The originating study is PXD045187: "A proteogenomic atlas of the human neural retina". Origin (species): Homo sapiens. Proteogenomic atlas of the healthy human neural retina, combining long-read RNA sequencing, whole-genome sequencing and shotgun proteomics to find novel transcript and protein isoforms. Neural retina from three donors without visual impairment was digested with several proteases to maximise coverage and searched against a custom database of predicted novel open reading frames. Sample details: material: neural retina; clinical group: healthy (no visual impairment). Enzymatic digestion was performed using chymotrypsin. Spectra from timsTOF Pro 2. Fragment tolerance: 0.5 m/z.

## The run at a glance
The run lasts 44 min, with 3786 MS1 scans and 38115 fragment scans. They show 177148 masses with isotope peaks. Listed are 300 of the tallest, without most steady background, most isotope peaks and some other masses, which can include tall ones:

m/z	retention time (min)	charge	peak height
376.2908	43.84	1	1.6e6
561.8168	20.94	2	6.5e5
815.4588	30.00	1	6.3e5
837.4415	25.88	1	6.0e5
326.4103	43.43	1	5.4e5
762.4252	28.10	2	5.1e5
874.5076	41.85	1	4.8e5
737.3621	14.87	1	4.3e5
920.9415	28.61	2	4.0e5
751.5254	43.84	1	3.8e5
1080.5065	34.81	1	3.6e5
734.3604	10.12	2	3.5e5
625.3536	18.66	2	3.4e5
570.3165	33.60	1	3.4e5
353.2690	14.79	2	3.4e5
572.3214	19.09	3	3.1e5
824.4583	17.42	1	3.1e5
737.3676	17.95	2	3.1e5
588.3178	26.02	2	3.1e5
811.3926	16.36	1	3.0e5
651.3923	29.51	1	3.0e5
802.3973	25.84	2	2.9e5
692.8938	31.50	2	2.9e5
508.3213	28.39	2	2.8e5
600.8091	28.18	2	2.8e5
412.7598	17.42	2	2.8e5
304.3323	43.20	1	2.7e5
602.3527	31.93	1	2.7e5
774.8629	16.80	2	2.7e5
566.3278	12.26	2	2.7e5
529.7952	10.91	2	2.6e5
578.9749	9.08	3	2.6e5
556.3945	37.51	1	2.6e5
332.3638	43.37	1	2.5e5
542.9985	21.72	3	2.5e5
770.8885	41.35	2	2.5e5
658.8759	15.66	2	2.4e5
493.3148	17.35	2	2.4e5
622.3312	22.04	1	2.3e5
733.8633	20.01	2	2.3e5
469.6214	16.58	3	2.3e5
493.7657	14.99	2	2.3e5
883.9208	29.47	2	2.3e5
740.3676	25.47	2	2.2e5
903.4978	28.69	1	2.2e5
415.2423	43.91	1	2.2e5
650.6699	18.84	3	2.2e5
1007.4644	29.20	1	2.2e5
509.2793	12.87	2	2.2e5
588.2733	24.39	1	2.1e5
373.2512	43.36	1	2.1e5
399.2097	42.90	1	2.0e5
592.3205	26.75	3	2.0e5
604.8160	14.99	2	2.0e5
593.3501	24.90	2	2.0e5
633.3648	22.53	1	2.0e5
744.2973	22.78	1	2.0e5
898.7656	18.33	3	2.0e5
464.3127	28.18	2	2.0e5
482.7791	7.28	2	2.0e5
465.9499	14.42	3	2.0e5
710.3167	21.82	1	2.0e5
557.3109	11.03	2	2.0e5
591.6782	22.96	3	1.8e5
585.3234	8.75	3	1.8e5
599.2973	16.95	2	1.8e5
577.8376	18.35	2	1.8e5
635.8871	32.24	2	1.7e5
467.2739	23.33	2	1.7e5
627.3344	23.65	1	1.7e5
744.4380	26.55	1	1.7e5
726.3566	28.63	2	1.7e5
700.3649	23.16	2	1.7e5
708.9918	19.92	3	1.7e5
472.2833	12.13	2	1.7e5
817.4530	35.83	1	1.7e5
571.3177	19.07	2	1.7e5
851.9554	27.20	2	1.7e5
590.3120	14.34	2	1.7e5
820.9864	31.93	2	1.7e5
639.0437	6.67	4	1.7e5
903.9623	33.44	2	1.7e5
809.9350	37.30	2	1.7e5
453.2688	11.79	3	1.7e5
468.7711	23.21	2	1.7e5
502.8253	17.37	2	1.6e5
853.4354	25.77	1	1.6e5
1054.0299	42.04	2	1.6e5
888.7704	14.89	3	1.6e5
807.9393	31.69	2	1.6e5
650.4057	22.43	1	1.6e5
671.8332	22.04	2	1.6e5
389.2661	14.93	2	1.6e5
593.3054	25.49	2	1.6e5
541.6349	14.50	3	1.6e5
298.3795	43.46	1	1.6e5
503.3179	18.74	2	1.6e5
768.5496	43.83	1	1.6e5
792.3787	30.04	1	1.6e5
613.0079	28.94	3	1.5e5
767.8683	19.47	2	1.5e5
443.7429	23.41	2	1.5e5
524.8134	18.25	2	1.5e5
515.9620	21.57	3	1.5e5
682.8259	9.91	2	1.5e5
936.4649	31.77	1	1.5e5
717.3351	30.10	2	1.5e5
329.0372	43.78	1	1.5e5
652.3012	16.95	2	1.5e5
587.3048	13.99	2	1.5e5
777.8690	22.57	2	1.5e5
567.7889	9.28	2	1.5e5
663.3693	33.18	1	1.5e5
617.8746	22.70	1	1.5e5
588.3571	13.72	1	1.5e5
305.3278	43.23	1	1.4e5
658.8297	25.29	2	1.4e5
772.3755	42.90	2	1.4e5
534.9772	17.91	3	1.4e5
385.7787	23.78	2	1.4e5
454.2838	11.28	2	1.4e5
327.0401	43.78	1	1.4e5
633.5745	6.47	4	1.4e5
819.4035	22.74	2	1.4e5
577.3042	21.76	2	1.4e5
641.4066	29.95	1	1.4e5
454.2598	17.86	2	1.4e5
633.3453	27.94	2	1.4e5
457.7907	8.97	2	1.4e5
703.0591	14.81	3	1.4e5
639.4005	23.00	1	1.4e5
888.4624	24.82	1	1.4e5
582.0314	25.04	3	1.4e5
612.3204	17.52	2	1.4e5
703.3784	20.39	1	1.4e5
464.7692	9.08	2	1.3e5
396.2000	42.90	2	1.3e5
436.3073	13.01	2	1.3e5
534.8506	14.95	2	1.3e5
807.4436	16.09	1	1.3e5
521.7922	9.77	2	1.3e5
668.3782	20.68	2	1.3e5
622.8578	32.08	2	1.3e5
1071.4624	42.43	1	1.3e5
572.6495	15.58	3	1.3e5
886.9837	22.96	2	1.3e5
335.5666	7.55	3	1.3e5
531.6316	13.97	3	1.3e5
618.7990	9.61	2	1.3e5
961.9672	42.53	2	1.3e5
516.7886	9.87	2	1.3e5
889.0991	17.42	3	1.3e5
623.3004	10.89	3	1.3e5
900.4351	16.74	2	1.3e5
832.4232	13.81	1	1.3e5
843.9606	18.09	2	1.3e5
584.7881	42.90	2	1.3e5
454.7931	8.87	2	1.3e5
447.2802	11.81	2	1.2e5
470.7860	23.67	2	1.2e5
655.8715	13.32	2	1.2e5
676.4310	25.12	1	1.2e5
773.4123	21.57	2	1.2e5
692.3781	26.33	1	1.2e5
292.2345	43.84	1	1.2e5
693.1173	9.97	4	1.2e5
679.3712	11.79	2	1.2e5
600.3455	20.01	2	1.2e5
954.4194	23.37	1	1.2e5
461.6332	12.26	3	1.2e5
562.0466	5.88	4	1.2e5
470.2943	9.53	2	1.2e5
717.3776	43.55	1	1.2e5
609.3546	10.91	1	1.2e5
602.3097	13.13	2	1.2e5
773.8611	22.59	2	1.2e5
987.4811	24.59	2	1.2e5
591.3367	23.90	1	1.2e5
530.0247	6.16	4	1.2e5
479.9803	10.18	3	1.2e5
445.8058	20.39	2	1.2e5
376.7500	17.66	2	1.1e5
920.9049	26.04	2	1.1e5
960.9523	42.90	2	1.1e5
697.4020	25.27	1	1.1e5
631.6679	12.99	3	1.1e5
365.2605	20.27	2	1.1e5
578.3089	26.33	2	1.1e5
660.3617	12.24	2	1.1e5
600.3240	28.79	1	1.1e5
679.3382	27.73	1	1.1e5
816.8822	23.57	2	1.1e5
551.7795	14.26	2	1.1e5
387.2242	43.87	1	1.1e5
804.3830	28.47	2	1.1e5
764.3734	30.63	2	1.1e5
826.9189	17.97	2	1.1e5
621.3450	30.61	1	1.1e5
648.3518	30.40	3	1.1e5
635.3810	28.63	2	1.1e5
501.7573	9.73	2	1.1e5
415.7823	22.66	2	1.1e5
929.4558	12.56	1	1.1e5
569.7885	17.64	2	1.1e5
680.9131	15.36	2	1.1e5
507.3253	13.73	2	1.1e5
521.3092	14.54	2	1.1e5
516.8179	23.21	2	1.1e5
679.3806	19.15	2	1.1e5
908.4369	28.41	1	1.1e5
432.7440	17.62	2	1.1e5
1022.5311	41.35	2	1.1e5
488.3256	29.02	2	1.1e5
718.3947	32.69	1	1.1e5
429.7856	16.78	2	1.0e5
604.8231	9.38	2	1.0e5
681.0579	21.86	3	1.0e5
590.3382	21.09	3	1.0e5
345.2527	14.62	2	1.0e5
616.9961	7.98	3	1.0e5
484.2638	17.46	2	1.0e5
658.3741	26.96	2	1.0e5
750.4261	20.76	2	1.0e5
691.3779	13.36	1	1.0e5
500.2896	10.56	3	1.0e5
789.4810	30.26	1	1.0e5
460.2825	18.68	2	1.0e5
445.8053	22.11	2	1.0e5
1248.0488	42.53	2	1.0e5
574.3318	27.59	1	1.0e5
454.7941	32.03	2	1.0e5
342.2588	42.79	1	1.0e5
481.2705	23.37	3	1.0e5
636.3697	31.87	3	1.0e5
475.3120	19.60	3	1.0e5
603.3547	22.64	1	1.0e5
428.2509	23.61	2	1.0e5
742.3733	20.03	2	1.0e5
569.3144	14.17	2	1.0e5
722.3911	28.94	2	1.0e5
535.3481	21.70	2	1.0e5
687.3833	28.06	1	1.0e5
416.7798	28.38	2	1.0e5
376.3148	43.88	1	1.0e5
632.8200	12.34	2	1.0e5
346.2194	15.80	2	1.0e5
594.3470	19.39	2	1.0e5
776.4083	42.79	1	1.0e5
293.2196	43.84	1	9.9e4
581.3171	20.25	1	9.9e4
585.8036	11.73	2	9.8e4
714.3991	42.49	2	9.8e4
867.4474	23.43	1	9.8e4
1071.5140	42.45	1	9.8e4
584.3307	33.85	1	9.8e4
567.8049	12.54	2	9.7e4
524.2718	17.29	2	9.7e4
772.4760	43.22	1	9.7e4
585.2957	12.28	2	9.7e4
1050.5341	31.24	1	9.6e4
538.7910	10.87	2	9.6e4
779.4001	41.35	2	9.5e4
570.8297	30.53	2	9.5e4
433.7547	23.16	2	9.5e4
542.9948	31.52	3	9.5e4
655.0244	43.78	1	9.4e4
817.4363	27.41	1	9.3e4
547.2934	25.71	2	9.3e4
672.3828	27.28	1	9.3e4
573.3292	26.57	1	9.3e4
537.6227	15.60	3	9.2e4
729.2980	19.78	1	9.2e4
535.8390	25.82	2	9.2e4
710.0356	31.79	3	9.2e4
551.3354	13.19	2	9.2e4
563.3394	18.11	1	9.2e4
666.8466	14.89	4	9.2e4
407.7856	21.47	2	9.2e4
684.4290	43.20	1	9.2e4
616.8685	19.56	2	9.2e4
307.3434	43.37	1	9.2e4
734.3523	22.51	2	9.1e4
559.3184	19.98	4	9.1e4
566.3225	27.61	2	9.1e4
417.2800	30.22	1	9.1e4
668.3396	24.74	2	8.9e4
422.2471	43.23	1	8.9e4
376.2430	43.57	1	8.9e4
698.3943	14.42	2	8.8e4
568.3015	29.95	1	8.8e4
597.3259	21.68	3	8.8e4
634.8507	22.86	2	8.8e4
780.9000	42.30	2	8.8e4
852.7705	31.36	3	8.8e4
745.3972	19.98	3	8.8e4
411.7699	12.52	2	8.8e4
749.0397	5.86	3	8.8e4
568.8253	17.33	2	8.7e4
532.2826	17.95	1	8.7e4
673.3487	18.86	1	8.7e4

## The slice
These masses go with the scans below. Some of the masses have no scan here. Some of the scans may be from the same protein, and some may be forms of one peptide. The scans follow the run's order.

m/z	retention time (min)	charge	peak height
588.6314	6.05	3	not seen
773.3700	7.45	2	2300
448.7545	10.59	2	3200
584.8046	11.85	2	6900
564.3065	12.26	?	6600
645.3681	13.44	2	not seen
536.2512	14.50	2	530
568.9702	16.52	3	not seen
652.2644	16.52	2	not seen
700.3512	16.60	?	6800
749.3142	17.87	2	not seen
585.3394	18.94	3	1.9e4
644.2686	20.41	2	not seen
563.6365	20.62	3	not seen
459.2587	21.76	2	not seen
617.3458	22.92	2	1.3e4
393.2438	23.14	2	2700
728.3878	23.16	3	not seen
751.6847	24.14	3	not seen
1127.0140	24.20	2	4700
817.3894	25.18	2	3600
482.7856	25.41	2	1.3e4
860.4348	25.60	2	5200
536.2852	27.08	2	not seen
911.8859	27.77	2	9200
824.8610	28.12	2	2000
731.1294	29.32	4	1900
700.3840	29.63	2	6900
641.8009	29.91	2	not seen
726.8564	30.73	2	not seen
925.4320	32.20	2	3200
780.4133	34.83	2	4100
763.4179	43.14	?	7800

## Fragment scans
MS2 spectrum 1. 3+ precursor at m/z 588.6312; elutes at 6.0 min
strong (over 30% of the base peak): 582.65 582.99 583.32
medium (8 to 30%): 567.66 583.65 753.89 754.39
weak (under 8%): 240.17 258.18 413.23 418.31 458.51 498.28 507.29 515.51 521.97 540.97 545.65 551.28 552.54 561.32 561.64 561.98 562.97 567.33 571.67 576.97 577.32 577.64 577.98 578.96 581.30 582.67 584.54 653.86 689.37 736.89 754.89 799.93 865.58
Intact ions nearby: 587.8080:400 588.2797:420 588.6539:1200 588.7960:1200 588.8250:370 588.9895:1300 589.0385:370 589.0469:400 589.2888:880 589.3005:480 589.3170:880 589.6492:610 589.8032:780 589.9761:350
Explained peaks: 653.86 (y10++); 689.37 (y11++); 753.89 (y12++); 258.18 (b2); 799.93 (b13++); 240.17 (b2-H2O); 582.99 (prec-H2O+++)
Peptide candidates: {"EKEAKQQEEKIEKM[+15.9949]": "85%", "something else": "15%"}
Source protein: Tubulin-specific chaperone A (TBCA, O75347)

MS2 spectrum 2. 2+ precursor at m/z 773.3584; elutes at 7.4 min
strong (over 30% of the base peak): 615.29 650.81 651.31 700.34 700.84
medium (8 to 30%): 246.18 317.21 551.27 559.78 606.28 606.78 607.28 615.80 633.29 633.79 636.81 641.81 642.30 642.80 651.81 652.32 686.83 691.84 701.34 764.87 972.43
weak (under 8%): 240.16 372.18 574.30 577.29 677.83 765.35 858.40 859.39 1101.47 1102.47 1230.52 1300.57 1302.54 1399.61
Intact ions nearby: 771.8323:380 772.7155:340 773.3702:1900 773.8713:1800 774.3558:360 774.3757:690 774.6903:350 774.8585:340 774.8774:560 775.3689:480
Explained peaks: 246.18 (y2); 317.21 (y3); 574.30 (y5); 700.34 (b7); 858.40 (b9); 972.43 (b10); 1101.47 (b11); 551.27 (b11++); 615.29 (b12++); 1300.57 (b13); 650.81 (b13++); 1302.54 (y13-H2O)
Peptide candidates: {"KPQDSGSSANEQAVQ": "99%"}
Source protein: Elongin-B (ELOB, Q15370)

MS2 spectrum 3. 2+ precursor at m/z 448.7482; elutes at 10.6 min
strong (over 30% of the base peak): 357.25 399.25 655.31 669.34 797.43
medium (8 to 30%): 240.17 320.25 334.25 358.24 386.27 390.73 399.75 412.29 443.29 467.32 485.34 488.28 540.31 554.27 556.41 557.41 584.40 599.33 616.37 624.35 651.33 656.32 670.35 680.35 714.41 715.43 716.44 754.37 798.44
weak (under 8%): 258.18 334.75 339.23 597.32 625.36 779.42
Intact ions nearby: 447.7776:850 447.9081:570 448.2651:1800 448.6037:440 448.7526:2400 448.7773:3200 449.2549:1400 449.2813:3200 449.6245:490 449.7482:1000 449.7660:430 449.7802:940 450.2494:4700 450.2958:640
Explained peaks: 412.29 (y3); 540.31 (y4); 669.34 (y5); 797.43 (y6); 399.25 (y6++); 357.25 (b3); 485.34 (b4); 584.40 (b5); 715.43 (b6); 651.33 (y5-H2O); 779.42 (y6-H2O); 339.23 (b3-H2O); 467.32 (b4-H2O); 556.41 (a5); 670.35 (y5 isotope); 798.44 (y6 isotope)
Peptide candidates: {"VKEKVMY": "95%"}
Source protein: Tubulin-specific chaperone A (TBCA, O75347)

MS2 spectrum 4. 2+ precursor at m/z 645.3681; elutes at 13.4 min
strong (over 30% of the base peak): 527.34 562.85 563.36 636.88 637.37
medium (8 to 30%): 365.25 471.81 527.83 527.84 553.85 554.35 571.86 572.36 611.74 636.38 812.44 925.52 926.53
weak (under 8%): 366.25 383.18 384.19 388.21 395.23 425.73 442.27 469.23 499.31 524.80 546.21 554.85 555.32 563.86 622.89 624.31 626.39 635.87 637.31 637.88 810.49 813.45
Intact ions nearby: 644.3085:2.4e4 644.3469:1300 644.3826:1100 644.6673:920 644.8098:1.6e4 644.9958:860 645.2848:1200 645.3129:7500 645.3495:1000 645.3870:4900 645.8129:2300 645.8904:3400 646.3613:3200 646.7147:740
Explained peaks: 365.25 (y3); 524.80 (y9++); 626.39 (b5); 810.49 (b7); 925.52 (b8); 527.34 (b9++); 562.85 (b10++); 572.36 (y10-H2O++); 442.27 (a4); 636.38 (prec-H2O++); 366.25 (y3 isotope); 926.53 (b8 isotope)
Peptide candidates: {"KINNRIADKAF": "99%"}
Source protein: Clathrin light chain B (CLTB, P09497)

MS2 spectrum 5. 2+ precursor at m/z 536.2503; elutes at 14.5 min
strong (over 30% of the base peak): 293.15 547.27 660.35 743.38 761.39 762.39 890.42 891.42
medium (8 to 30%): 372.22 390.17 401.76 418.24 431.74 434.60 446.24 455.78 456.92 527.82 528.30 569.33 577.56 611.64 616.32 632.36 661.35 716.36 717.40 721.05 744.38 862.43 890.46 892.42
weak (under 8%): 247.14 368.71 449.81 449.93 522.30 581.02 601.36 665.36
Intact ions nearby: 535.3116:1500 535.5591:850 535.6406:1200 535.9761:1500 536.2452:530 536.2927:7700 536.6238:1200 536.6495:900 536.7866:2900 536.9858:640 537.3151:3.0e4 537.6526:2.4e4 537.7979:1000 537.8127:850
Explained peaks: 446.24 (b4); 547.27 (b5); 660.35 (b6); 761.39 (b7); 890.42 (b8); 293.15 (y2-H2O); 743.38 (b7-H2O); 418.24 (a4); 632.36 (a6); 862.43 (a8); 661.35 (b6 isotope); 762.39 (b7 isotope)
Peptide candidates: {"SSDRTITEY": "90%"}
Source protein: Glycogen phosphorylase, brain form (PYGB, P11216)

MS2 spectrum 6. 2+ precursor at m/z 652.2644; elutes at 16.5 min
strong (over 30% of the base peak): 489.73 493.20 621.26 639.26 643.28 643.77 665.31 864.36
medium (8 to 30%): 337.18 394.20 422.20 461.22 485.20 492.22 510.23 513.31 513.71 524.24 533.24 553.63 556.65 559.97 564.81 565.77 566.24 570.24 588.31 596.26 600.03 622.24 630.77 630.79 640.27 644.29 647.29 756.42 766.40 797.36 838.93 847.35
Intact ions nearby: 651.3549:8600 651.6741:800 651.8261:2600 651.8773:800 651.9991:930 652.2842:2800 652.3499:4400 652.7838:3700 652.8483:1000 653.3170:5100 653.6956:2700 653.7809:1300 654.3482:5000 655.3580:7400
Explained peaks: 665.31 (y7); 510.23 (b4); 639.26 (b5); 864.36 (b7); 422.20 (y5-H2O); 647.29 (y7-H2O); 492.22 (b4-H2O); 493.20 (b4-NH3); 621.26 (b5-H2O); 847.35 (b7-NH3); 643.28 (prec-H2O++); 640.27 (b5 isotope)
Peptide candidates: {"QM[+15.9949]AYEPQGGSGY": "90%"}
Source protein: Heterogeneous nuclear ribonucleoprotein K (HNRNPK, P61978)

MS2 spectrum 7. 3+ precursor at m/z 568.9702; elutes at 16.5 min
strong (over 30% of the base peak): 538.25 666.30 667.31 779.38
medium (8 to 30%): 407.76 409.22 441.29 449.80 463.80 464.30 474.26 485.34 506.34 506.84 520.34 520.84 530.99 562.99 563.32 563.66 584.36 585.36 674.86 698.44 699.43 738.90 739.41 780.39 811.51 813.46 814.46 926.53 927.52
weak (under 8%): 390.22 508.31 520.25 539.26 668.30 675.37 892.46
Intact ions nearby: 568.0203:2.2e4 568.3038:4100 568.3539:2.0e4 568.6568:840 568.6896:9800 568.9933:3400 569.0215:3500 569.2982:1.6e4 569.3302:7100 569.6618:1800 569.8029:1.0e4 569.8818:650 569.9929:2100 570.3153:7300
Explained peaks: 409.22 (y3); 538.25 (y4); 666.30 (y5); 779.38 (y6); 892.46 (y7); 674.86 (y11++); 738.90 (y12++); 530.99 (y13+++); 485.34 (b4); 813.46 (b7); 926.53 (b8); 463.80 (b8++); 520.34 (b9++); 584.36 (b10++); 585.36 (a5); 563.32 (prec-H2O+++); 539.26 (y4 isotope); 667.31 (y5 isotope); 780.39 (y6 isotope); 927.52 (b8 isotope)
Peptide candidates: {"DIKKQAEILQESRM[+15.9949]": "99%"}
Source protein: Tubulin-specific chaperone A (TBCA, O75347)

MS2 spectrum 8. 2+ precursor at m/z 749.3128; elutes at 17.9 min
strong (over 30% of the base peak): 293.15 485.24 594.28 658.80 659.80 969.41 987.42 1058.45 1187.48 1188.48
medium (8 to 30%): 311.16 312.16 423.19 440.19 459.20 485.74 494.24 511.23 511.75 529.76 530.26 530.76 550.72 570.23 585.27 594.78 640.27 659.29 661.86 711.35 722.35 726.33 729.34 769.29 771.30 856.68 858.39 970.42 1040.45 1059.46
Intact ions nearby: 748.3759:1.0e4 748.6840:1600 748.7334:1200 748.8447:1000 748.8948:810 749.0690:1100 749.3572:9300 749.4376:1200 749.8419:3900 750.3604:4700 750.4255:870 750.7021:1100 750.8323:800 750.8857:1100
Explained peaks: 311.16 (y2); 440.19 (y3); 511.23 (y4); 640.27 (y5); 769.29 (y6); 729.34 (b6); 858.39 (b7); 987.42 (b8); 1058.45 (b9); 529.76 (b9++); 1187.48 (b10); 594.28 (b10++); 658.80 (b11++); 293.15 (y2-H2O); 423.19 (y3-NH3); 711.35 (b6-H2O); 969.41 (b8-H2O); 1040.45 (b9-H2O); 494.24 (b8++ or y4-NH3); 1059.46 (b9 isotope); 1188.48 (b10 isotope)
Peptide candidates: {"ENEKDLEEAEEY": "99%"}
Source protein: Tubulin-specific chaperone A (TBCA, O75347)

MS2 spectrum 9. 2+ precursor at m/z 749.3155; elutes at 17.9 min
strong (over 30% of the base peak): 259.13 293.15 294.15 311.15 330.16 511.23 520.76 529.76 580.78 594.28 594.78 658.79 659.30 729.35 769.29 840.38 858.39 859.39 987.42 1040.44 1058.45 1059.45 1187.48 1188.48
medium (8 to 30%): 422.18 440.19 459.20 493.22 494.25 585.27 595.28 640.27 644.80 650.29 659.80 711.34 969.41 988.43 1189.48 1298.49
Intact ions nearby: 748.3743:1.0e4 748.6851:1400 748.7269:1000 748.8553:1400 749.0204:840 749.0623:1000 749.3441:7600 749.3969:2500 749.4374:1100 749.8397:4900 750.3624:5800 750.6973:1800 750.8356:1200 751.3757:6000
The same precursor as scan 8 and at about the same time. The peaks in common include scan 8's b10, b10++, b11++, y2, y3, y4, y5 and y6.
Explained peaks: 311.15 (y2); 440.19 (y3); 511.23 (y4); 640.27 (y5); 769.29 (y6); 729.35 (b6); 858.39 (b7); 987.42 (b8); 1058.45 (b9); 529.76 (b9++); 1187.48 (b10); 594.28 (b10++); 658.79 (b11++); 422.18 (y3-H2O); 493.22 (y4-H2O); 711.34 (b6-H2O); 840.38 (b7-H2O); 969.41 (b8-H2O); 1040.44 (b9-H2O); 585.27 (b10-H2O++); 1298.49 (b11-H2O); 494.25 (b8++ or y4-NH3); 859.39 (b7 isotope); 988.43 (b8 isotope); 1059.45 (b9 isotope); 1188.48 (b10 isotope)
Peptide candidates: {"ENEKDLEEAEEY": "99%"}
Source protein: Tubulin-specific chaperone A (TBCA, O75347)

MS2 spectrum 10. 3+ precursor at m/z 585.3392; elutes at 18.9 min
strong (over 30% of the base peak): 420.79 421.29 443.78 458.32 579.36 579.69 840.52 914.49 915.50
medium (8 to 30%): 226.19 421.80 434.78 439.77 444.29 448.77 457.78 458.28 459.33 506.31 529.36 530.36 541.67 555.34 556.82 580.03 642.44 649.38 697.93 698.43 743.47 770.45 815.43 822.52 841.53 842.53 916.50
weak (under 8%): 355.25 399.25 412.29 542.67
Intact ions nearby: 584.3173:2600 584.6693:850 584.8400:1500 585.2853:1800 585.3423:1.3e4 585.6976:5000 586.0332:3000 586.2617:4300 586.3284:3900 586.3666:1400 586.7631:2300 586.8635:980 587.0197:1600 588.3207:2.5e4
Explained peaks: 458.32 (y4); 529.36 (y5); 642.44 (y6); 743.47 (y7); 840.52 (y8); 420.79 (y8++); 815.43 (b8); 914.49 (b9); 457.78 (b9++); 506.31 (b10++); 556.82 (b11++); 541.67 (b16+++); 822.52 (y8-H2O); 399.25 (b8-H2O++); 448.77 (b9-H2O++); 579.69 (prec-H2O+++); 459.33 (y4 isotope); 841.53 (y8 isotope)
Peptide candidates: {"GSSKPKETVPTLAPKTL": "99%"}
Source protein: PEST proteolytic signal-containing nuclear protein (PCNP, Q8WW12)

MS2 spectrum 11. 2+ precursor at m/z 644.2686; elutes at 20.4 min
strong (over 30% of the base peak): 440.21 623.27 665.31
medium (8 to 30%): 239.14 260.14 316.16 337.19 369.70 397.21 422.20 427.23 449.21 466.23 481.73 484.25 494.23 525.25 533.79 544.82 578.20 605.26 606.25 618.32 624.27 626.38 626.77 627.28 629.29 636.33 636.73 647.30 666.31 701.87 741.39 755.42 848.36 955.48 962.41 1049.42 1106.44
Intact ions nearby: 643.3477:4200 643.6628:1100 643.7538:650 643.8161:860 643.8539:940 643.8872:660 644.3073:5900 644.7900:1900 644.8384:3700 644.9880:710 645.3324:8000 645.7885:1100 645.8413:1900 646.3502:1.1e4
Compared with scan 6, the neutral mass is about 15.99 Da lighter. The peaks in common include that scan's y7. Moved by the same mass: that scan's b4 to 494.23, b5 to 623.27, b7 to 848.36.
Explained peaks: 239.14 (y2); 440.21 (y5); 665.31 (y7); 260.14 (b2); 494.23 (b4); 623.27 (b5); 848.36 (b7); 962.41 (b9); 1049.42 (b10); 1106.44 (b11); 422.20 (y5-H2O); 647.30 (y7-H2O); 605.26 (b5-H2O); 606.25 (b5-NH3); 466.23 (a4); 624.27 (b5 isotope); 666.31 (y7 isotope)
Peptide candidates: {"QMAYEPQGGSGY": "99%"}
Source protein: Heterogeneous nuclear ribonucleoprotein K (HNRNPK, P61978)

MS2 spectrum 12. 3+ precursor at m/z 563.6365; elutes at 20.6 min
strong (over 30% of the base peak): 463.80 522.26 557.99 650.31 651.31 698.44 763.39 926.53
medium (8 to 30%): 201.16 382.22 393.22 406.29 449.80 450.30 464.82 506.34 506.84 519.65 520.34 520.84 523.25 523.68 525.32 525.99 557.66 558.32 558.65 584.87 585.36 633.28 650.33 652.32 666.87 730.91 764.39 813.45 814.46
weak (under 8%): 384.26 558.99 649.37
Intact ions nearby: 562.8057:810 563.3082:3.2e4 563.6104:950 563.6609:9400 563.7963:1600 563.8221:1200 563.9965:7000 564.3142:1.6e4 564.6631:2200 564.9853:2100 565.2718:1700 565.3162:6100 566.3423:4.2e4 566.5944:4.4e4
Relative to scan 7, this peptide measures about 16.00 Da lighter. Recurring here: that scan's b7, b8, b8++ and b9++. Shifted by that mass, divided by the ion's charge: scan 7's y3 to 393.22, y4 to 522.26, y5 to 650.31, y6 to 763.39, y11++ to 666.87.
Explained peaks: 393.22 (y3); 522.26 (y4); 650.31 (y5); 763.39 (y6); 382.22 (y6++); 666.87 (y11++); 730.91 (y12++); 525.32 (y13+++); 813.45 (b7); 926.53 (b8); 463.80 (b8++); 520.34 (b9++); 633.28 (y5-NH3); 201.16 (a2); 585.36 (a5); 557.99 (prec-H2O+++); 523.25 (y4 isotope); 764.39 (y6 isotope)
Peptide candidates: {"DIKKQAEILQESRM": "99%"}
Source protein: Tubulin-specific chaperone A (TBCA, O75347)

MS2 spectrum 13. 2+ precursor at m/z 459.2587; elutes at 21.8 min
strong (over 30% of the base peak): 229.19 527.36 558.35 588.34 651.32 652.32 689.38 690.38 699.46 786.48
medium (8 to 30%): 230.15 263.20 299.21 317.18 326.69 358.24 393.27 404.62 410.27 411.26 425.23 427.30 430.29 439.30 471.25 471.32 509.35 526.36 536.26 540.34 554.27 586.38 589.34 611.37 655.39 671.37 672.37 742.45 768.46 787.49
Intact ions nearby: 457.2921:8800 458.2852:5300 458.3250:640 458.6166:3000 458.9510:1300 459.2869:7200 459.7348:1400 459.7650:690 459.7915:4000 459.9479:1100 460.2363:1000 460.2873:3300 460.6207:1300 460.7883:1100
Explained peaks: 229.19 (y2); 586.38 (y5); 699.46 (y6); 786.48 (y7); 588.34 (b5); 689.38 (b6); 671.37 (b6-H2O); 768.46 (b7-H2O or y7-H2O); 589.34 (b5 isotope); 690.38 (b6 isotope)
Peptide candidates: {"MSLKQTPL": "99%"}
Source protein: Clathrin light chain B (CLTB, P09497)

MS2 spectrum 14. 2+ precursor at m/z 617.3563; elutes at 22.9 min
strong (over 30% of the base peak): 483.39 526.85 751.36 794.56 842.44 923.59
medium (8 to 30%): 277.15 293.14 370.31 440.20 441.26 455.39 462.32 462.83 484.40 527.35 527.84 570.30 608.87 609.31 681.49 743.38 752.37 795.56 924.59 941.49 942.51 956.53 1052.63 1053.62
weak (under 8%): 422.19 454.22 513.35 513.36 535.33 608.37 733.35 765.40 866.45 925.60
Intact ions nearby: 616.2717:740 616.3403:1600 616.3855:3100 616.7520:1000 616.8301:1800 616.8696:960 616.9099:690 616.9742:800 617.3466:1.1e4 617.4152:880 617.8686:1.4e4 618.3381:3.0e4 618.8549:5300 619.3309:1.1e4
Explained peaks: 440.20 (y3); 751.36 (y6); 370.31 (b3); 483.39 (b4); 681.49 (b6); 794.56 (b7); 923.59 (b8); 462.32 (b8++); 1052.63 (b9); 526.85 (b9++); 293.14 (y2-H2O); 422.19 (y3-H2O); 535.33 (y4-H2O); 733.35 (y6-H2O); 455.39 (a4); 608.37 (prec-H2O++); 609.31 (prec-NH3++); 484.40 (b4 isotope); 752.37 (y6 isotope); 795.56 (b7 isotope); 924.59 (b8 isotope); 1053.62 (b9 isotope)
Peptide candidates: {"KKIIPTLEEY": "99%"}
Source protein: a variant or close relative of Heterogeneous nuclear ribonucleoprotein K (HNRNPK, P61978)

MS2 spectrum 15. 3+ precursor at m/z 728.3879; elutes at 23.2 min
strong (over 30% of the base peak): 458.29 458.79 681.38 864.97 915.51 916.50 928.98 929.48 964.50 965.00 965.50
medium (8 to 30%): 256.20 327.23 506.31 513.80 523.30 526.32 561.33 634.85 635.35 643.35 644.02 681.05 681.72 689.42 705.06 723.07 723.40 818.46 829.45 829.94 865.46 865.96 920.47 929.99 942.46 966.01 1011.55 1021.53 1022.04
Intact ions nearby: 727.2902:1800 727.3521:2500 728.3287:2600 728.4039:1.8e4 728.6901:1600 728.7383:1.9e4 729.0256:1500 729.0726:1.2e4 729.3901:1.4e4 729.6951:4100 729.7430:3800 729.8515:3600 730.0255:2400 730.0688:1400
Explained peaks: 689.42 (y5); 818.46 (y6); 915.51 (y7); 458.29 (y7++); 829.45 (y13++); 864.97 (y14++); 929.48 (y15++); 964.50 (y16++); 1021.53 (y17++); 681.38 (y17+++); 705.06 (y18+++); 256.20 (b3); 327.23 (b4); 526.32 (b6); 1011.55 (b10); 506.31 (b10++); 634.85 (b12++); 561.33 (b11-H2O++)
Peptide candidates: {"AAIAQADRLTQEPESIRKW": "99%"}
Source protein: Clathrin light chain B (CLTB, P09497)

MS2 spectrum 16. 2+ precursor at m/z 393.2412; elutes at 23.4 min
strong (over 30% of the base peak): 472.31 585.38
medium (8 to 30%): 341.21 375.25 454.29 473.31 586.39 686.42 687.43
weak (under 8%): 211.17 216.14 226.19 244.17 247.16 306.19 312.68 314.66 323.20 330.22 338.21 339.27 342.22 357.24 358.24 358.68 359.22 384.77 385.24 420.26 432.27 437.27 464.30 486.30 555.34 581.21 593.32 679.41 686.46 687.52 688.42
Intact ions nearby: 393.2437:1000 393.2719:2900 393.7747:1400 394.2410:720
Explained peaks: 247.16 (y2); 375.25 (y3); 472.31 (y4); 585.38 (y5); 686.42 (y6); 357.24 (y3-H2O); 358.24 (y3-NH3); 454.29 (y4-H2O); 473.31 (y4 isotope); 586.39 (y5 isotope)
Peptide candidates: {"VTIPKDL": "98%"}
Source protein: Heterogeneous nuclear ribonucleoprotein K (HNRNPK, P61978)

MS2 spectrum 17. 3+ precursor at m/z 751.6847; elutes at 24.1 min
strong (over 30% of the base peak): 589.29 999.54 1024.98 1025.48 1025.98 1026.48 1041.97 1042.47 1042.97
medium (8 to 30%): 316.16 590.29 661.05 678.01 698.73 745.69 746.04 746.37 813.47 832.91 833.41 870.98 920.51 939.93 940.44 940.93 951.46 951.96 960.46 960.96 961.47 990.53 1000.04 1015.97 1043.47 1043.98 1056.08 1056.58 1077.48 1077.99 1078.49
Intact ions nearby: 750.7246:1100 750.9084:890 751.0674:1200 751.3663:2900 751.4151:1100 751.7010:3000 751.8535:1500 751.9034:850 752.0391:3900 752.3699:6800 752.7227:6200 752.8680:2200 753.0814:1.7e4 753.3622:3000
Explained peaks: 589.29 (y5); 1042.47 (y18++); 1077.99 (y19++); 833.41 (b8); 832.91 (b15++); 960.46 (b18++); 1025.48 (b19++); 316.16 (y2-H2O); 951.46 (b18-H2O++); 1015.97 (b19-H2O++); 746.04 (prec-H2O+++); 590.29 (y5 isotope)
Peptide candidates: {"VASEEAFVKESKEETPGTEW": "90%"}
Source protein: Clathrin light chain B (CLTB, P09497)

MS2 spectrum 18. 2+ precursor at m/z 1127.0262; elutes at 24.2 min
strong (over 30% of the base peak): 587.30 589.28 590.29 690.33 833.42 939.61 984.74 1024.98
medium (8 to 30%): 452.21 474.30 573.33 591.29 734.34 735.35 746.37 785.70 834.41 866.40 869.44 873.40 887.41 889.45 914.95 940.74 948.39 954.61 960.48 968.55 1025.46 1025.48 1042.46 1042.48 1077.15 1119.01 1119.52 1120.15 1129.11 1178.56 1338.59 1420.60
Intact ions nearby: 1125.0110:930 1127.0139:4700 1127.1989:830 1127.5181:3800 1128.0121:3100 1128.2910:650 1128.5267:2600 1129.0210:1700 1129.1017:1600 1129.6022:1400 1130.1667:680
The same neutral mass as scan 17, in a different charge state and at about the same time. Recurring here: that scan's b8, b18++, b19++ and y5.
Explained peaks: 589.28 (y5); 690.33 (y6); 948.39 (y8); 1420.60 (y12); 869.44 (y15++); 587.30 (b6); 734.34 (b7); 833.42 (b8); 960.48 (b18++); 1024.98 (b19++); 474.30 (y4-H2O); 834.41 (b8 isotope)
Peptide candidates: {"VASEEAFVKESKEETPGTEW": "99%"}
Source protein: Clathrin light chain B (CLTB, P09497)

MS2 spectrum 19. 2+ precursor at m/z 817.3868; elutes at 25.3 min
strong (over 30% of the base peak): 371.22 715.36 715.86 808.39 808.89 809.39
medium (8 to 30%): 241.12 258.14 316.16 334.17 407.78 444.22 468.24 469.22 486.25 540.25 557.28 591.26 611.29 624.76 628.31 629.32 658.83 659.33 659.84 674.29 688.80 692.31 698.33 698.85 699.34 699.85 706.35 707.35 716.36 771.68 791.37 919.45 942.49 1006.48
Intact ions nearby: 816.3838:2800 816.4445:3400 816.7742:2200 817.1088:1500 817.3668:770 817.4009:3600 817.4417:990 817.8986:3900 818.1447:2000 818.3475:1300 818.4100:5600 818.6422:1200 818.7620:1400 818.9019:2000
Explained peaks: 334.17 (y2); 591.26 (y4); 692.31 (y5); 791.37 (y6); 919.45 (y7); 1006.48 (y8); 688.80 (y12++); 258.14 (b2); 371.22 (b3); 486.25 (b4); 557.28 (b5); 628.31 (b6); 715.36 (b7); 942.49 (b9); 316.16 (y2-H2O); 444.22 (y3-H2O); 674.29 (y5-H2O); 241.12 (b2-NH3); 468.24 (b4-H2O); 469.22 (b4-NH3); 540.25 (b5-NH3); 611.29 (b6-NH3); 698.33 (b7-NH3); 808.39 (prec-H2O++)
Peptide candidates: {"QELDAASKVTEQEW": "99%"}
Source protein: Clathrin light chain B (CLTB, P09497)

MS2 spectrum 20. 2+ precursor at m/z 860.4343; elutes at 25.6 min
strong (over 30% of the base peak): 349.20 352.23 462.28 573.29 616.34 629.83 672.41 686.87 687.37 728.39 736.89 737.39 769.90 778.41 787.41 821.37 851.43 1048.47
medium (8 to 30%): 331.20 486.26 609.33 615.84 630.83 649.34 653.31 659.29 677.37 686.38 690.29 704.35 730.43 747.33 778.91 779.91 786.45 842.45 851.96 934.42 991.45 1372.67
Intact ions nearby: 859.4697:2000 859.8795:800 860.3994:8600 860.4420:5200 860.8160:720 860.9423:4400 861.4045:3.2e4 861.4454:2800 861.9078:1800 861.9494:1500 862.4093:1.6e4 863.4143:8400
Explained peaks: 349.20 (y3); 462.28 (y4); 672.41 (y6); 786.45 (y8); 486.26 (b6); 649.34 (b7); 821.37 (b9); 934.42 (b10); 991.45 (b11); 1048.47 (b12); 573.29 (b13++); 629.83 (b14++); 686.38 (b15++); 736.89 (b16++); 331.20 (y3-H2O); 787.41 (b17++ or y16-H2O++); 851.43 (prec-H2O++)
Peptide candidates: {"AGGRGSYGDLGGPIITTQ": "99%"}
Source protein: Heterogeneous nuclear ribonucleoprotein K (HNRNPK, P61978)

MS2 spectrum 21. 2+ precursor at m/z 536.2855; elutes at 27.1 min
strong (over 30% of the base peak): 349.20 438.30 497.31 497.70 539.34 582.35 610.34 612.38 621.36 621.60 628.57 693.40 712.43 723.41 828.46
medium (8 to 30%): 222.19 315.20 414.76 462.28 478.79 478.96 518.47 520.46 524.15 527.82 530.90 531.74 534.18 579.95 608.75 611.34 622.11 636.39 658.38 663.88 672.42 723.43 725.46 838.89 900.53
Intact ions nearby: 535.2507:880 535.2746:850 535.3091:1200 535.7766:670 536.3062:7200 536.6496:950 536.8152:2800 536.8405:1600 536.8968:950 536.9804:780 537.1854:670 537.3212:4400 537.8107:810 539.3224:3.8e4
Explained peaks: 349.20 (y3); 462.28 (y4); 672.42 (y6); 497.31 (b6); 610.34 (b7); 723.41 (b8); 315.20 (a4); 611.34 (b7 isotope)
Peptide candidates: {"GDLGGPIITTQ": "50%", "something else": "50%"}
Source protein: Heterogeneous nuclear ribonucleoprotein K (HNRNPK, P61978), if the peptide is right

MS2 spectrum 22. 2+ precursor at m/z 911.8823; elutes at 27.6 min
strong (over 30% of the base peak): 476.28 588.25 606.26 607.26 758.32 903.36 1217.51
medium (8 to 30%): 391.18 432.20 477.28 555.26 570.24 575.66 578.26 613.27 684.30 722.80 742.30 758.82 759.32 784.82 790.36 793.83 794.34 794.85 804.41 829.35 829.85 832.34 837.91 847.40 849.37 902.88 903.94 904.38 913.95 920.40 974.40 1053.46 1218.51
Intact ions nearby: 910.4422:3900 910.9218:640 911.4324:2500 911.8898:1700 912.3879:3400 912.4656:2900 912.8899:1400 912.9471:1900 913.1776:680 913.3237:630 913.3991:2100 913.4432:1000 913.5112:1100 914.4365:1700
Explained peaks: 476.28 (y5); 849.37 (y8); 920.40 (y9); 1217.51 (y12); 391.18 (b4); 606.26 (b7); 832.34 (b9); 974.40 (b11); 588.25 (b7-H2O); 578.26 (a7); 902.88 (prec-H2O++); 607.26 (b7 isotope); 1218.51 (y12 isotope)
Peptide candidates: {"SSSESGAPEAAEEDPAAAF": "90%"}
Source protein: Clathrin light chain B (CLTB, P09497)

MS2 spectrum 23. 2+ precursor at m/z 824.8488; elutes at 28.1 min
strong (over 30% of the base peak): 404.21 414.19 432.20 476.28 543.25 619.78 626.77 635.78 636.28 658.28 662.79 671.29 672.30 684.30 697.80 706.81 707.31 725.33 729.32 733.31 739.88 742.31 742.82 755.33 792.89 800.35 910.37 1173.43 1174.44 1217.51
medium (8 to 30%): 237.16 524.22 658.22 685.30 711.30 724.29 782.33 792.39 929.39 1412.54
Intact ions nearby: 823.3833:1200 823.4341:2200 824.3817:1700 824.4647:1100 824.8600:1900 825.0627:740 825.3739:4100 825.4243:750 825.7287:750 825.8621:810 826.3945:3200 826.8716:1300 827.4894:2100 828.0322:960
Relative to scan 22, the neutral mass is about 174.07 Da lighter. Recurring here: scan 22's y5 and y12. Moved by the same mass: that scan's b7 to 432.20 (b5 here), b9 to 658.28 (b7 here), b11 to 800.35 (b9 here).
Explained peaks: 237.16 (y2); 476.28 (y5); 1217.51 (y12); 432.20 (b5); 658.28 (b7); 729.32 (b8); 800.35 (b9); 929.39 (b10); 1173.43 (b12); 1412.54 (b15); 414.19 (b5-H2O); 711.30 (b8-H2O); 782.33 (b9-H2O); 404.21 (a5)
Peptide candidates: {"SESGAPEAAEEDPAAAF": "90%"}
Source protein: Clathrin light chain B (CLTB, P09497)

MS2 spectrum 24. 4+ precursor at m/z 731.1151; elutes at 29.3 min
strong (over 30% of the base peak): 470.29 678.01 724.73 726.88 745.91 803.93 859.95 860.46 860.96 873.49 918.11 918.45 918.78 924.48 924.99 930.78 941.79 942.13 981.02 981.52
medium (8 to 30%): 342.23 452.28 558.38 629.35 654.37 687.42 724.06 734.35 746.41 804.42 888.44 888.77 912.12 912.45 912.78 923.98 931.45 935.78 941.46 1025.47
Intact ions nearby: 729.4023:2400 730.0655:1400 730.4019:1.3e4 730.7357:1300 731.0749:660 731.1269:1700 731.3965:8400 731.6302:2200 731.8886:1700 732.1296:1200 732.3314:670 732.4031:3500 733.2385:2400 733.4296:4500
Explained peaks: 558.38 (y5); 687.42 (y6); 873.49 (y7); 629.35 (y11++); 981.02 (y17++); 654.37 (y17+++); 918.11 (y24+++); 941.79 (y25+++); 734.35 (b7); 1025.47 (b19++); 745.91 (b20+++); 888.44 (b24+++); 726.88 (prec-H2O++++)
Peptide candidates: {"VASEEAFVKESKEETPGTEWEKVAQL": "90%"}
Source protein: Clathrin light chain B (CLTB, P09497)

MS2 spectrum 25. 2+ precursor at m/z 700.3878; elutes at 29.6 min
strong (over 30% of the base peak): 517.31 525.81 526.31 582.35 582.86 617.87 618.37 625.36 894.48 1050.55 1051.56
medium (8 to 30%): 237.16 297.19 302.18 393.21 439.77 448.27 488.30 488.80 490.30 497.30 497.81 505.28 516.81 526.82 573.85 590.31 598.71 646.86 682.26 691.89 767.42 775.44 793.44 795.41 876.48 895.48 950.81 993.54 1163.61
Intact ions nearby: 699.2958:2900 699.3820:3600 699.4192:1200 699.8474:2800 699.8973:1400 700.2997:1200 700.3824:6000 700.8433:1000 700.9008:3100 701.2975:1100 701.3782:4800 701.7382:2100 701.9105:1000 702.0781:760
Explained peaks: 237.16 (y2); 775.44 (y8); 625.36 (b6); 793.44 (b8); 894.48 (b9); 993.54 (b10); 497.30 (b10++); 1050.55 (b11); 525.81 (b11++); 1163.61 (b12); 582.35 (b12++); 617.87 (b13++); 488.30 (y5-H2O); 590.31 (y6-NH3); 876.48 (b9-H2O); 895.48 (b9 isotope); 1051.56 (b11 isotope)
Peptide candidates: {"TARPQAPATVGLAF": "99%"}
Source protein: Elongin-B (ELOB, Q15370)

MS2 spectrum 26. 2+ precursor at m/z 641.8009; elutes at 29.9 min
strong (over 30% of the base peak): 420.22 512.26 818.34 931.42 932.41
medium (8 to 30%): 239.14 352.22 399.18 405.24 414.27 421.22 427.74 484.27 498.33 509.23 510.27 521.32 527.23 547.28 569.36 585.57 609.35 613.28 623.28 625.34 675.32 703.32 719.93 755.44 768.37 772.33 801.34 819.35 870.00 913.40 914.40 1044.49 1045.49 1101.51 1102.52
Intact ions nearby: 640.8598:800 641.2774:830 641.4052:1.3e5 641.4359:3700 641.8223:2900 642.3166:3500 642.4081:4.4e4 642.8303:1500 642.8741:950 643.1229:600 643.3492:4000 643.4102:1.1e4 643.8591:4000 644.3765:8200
Explained peaks: 239.14 (y2); 352.22 (y3); 420.22 (b3); 703.32 (b6); 818.34 (b7); 931.42 (b8); 1044.49 (b9); 1101.51 (b10); 801.34 (b7-NH3); 913.40 (b8-H2O); 675.32 (a6); 421.22 (b3 isotope); 819.35 (b7 isotope); 932.41 (b8 isotope)
Peptide candidates: {"YQQPDADIIGY": "99%"}
Source protein: Clathrin light chain B (CLTB, P09497)

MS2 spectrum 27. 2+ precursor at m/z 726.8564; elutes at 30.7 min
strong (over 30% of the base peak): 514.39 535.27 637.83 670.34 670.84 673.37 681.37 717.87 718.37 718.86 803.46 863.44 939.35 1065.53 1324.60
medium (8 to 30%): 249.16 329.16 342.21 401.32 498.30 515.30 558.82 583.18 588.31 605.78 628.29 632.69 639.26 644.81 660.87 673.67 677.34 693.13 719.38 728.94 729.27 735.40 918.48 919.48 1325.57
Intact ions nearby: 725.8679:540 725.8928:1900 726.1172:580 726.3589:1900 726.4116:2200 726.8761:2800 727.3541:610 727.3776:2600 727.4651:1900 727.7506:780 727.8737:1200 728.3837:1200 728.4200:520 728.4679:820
Explained peaks: 401.32 (y3); 514.39 (y4); 803.46 (y6); 918.48 (y7); 1065.53 (y8); 1324.60 (y11); 535.27 (b5); 939.35 (b8); 717.87 (prec-H2O++); 515.30 (y4 isotope); 1325.57 (y11 isotope)
Peptide candidates: {"KGSDFDC[+57.0215]ELRLL": "99%"}
Source protein: Heterogeneous nuclear ribonucleoprotein K (HNRNPK, P61978)

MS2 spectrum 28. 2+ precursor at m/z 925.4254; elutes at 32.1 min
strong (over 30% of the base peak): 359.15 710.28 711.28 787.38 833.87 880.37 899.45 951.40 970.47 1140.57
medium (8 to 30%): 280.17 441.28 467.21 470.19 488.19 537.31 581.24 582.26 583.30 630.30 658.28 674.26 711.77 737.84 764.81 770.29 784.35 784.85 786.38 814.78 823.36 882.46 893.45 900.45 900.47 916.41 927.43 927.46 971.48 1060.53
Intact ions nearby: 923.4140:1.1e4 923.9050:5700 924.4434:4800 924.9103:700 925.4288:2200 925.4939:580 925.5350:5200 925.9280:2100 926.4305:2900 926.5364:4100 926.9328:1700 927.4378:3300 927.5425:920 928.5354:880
Explained peaks: 467.21 (y4); 581.24 (y5); 710.28 (y6); 823.36 (y7); 880.37 (y8); 951.40 (y9); 441.28 (b4); 786.38 (b7); 899.45 (b8); 970.47 (b9); 1140.57 (b11); 882.46 (b8-NH3); 916.41 (prec-H2O++); 711.28 (y6 isotope); 900.45 (b8 isotope); 971.48 (b9 isotope)
Peptide candidates: {"LAQQESEIAGIENDEGF": "99%"}
Source protein: Clathrin light chain B (CLTB, P09497)

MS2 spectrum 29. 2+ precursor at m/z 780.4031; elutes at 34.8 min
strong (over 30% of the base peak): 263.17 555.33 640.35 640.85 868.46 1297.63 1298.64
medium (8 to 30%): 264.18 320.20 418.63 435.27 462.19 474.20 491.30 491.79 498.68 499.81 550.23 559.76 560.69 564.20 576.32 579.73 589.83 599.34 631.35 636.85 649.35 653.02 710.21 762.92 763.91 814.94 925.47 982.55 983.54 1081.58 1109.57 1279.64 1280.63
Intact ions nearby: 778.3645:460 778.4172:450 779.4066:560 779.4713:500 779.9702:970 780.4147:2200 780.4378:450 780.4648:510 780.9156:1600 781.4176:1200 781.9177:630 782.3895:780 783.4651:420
Explained peaks: 564.20 (y5); 1297.63 (y12); 868.46 (b7); 925.47 (b8); 1109.57 (b10); 1081.58 (a10); 263.17 (y2 or b2); 1279.64 (b12-H2O or y12-H2O)
Peptide candidates: {"VYTIMFLGALGMML": "90%", "SRPADLDLIQSTPF": "5%"}
Source protein: Vitamin K-dependent gamma-carboxylase (GGCX, P38435)

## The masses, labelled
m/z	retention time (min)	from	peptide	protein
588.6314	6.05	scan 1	EKEAKQQEEKIEKM[+15.9949]	TBCA
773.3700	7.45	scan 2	KPQDSGSSANEQAVQ	ELOB
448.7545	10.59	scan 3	VKEKVMY	TBCA
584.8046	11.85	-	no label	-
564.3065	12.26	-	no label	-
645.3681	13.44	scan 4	KINNRIADKAF	CLTB
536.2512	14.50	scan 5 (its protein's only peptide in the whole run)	SSDRTITEY	PYGB (rests on one peptide)
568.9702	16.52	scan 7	DIKKQAEILQESRM[+15.9949]	TBCA
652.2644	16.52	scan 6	QM[+15.9949]AYEPQGGSGY	HNRNPK
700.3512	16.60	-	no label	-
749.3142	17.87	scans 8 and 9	ENEKDLEEAEEY	TBCA
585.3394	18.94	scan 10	GSSKPKETVPTLAPKTL	PCNP
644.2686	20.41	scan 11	QMAYEPQGGSGY	HNRNPK
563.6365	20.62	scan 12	DIKKQAEILQESRM	TBCA
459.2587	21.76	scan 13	MSLKQTPL	CLTB
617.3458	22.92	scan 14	KKIIPTLEEY	a variant or close relative of HNRNPK
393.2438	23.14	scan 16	VTIPKDL	HNRNPK
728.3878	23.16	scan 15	AAIAQADRLTQEPESIRKW	CLTB
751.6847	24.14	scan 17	VASEEAFVKESKEETPGTEW	CLTB
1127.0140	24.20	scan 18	VASEEAFVKESKEETPGTEW	CLTB
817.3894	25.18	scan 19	QELDAASKVTEQEW	CLTB
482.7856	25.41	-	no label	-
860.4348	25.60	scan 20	AGGRGSYGDLGGPIITTQ	HNRNPK
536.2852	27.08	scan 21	GDLGGPIITTQ (only a guess)	HNRNPK, if the peptide is right
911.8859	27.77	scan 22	SSSESGAPEAAEEDPAAAF	CLTB
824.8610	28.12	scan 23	SESGAPEAAEEDPAAAF	CLTB
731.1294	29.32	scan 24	VASEEAFVKESKEETPGTEWEKVAQL	CLTB
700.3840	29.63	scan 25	TARPQAPATVGLAF	ELOB
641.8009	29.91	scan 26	YQQPDADIIGY	CLTB
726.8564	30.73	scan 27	KGSDFDC[+57.0215]ELRLL	HNRNPK
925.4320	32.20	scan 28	LAQQESEIAGIENDEGF	CLTB
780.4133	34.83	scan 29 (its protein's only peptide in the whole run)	VYTIMFLGALGMML	GGCX (rests on one peptide)
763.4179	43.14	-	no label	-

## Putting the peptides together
- Scans 1, 3, 7, 8, 9 and 12: 4 peptides of Tubulin-specific chaperone A (TBCA, O75347). These scans cover residues 20-40, 49-62 and 83-94 of its 108 residues.
- Scans 2 and 25: 2 peptides of Elongin-B (ELOB, Q15370). These scans cover residues 66-79 and 104-118 of its 118 residues.
- Scans 4, 13, 15, 17, 18, 19, 22, 23, 24, 26 and 28: 10 peptides of Clathrin light chain B (CLTB, P09497). These scans cover residues 9-44, 88-106, 115-128, 151-198 and 220-227 of its 229 residues.
- Scans 6, 11, 14, 16, 20 and 27: 5 peptides of Heterogeneous nuclear ribonucleoprotein K (HNRNPK, P61978) or of its close relatives. Scan 21 may belong here too.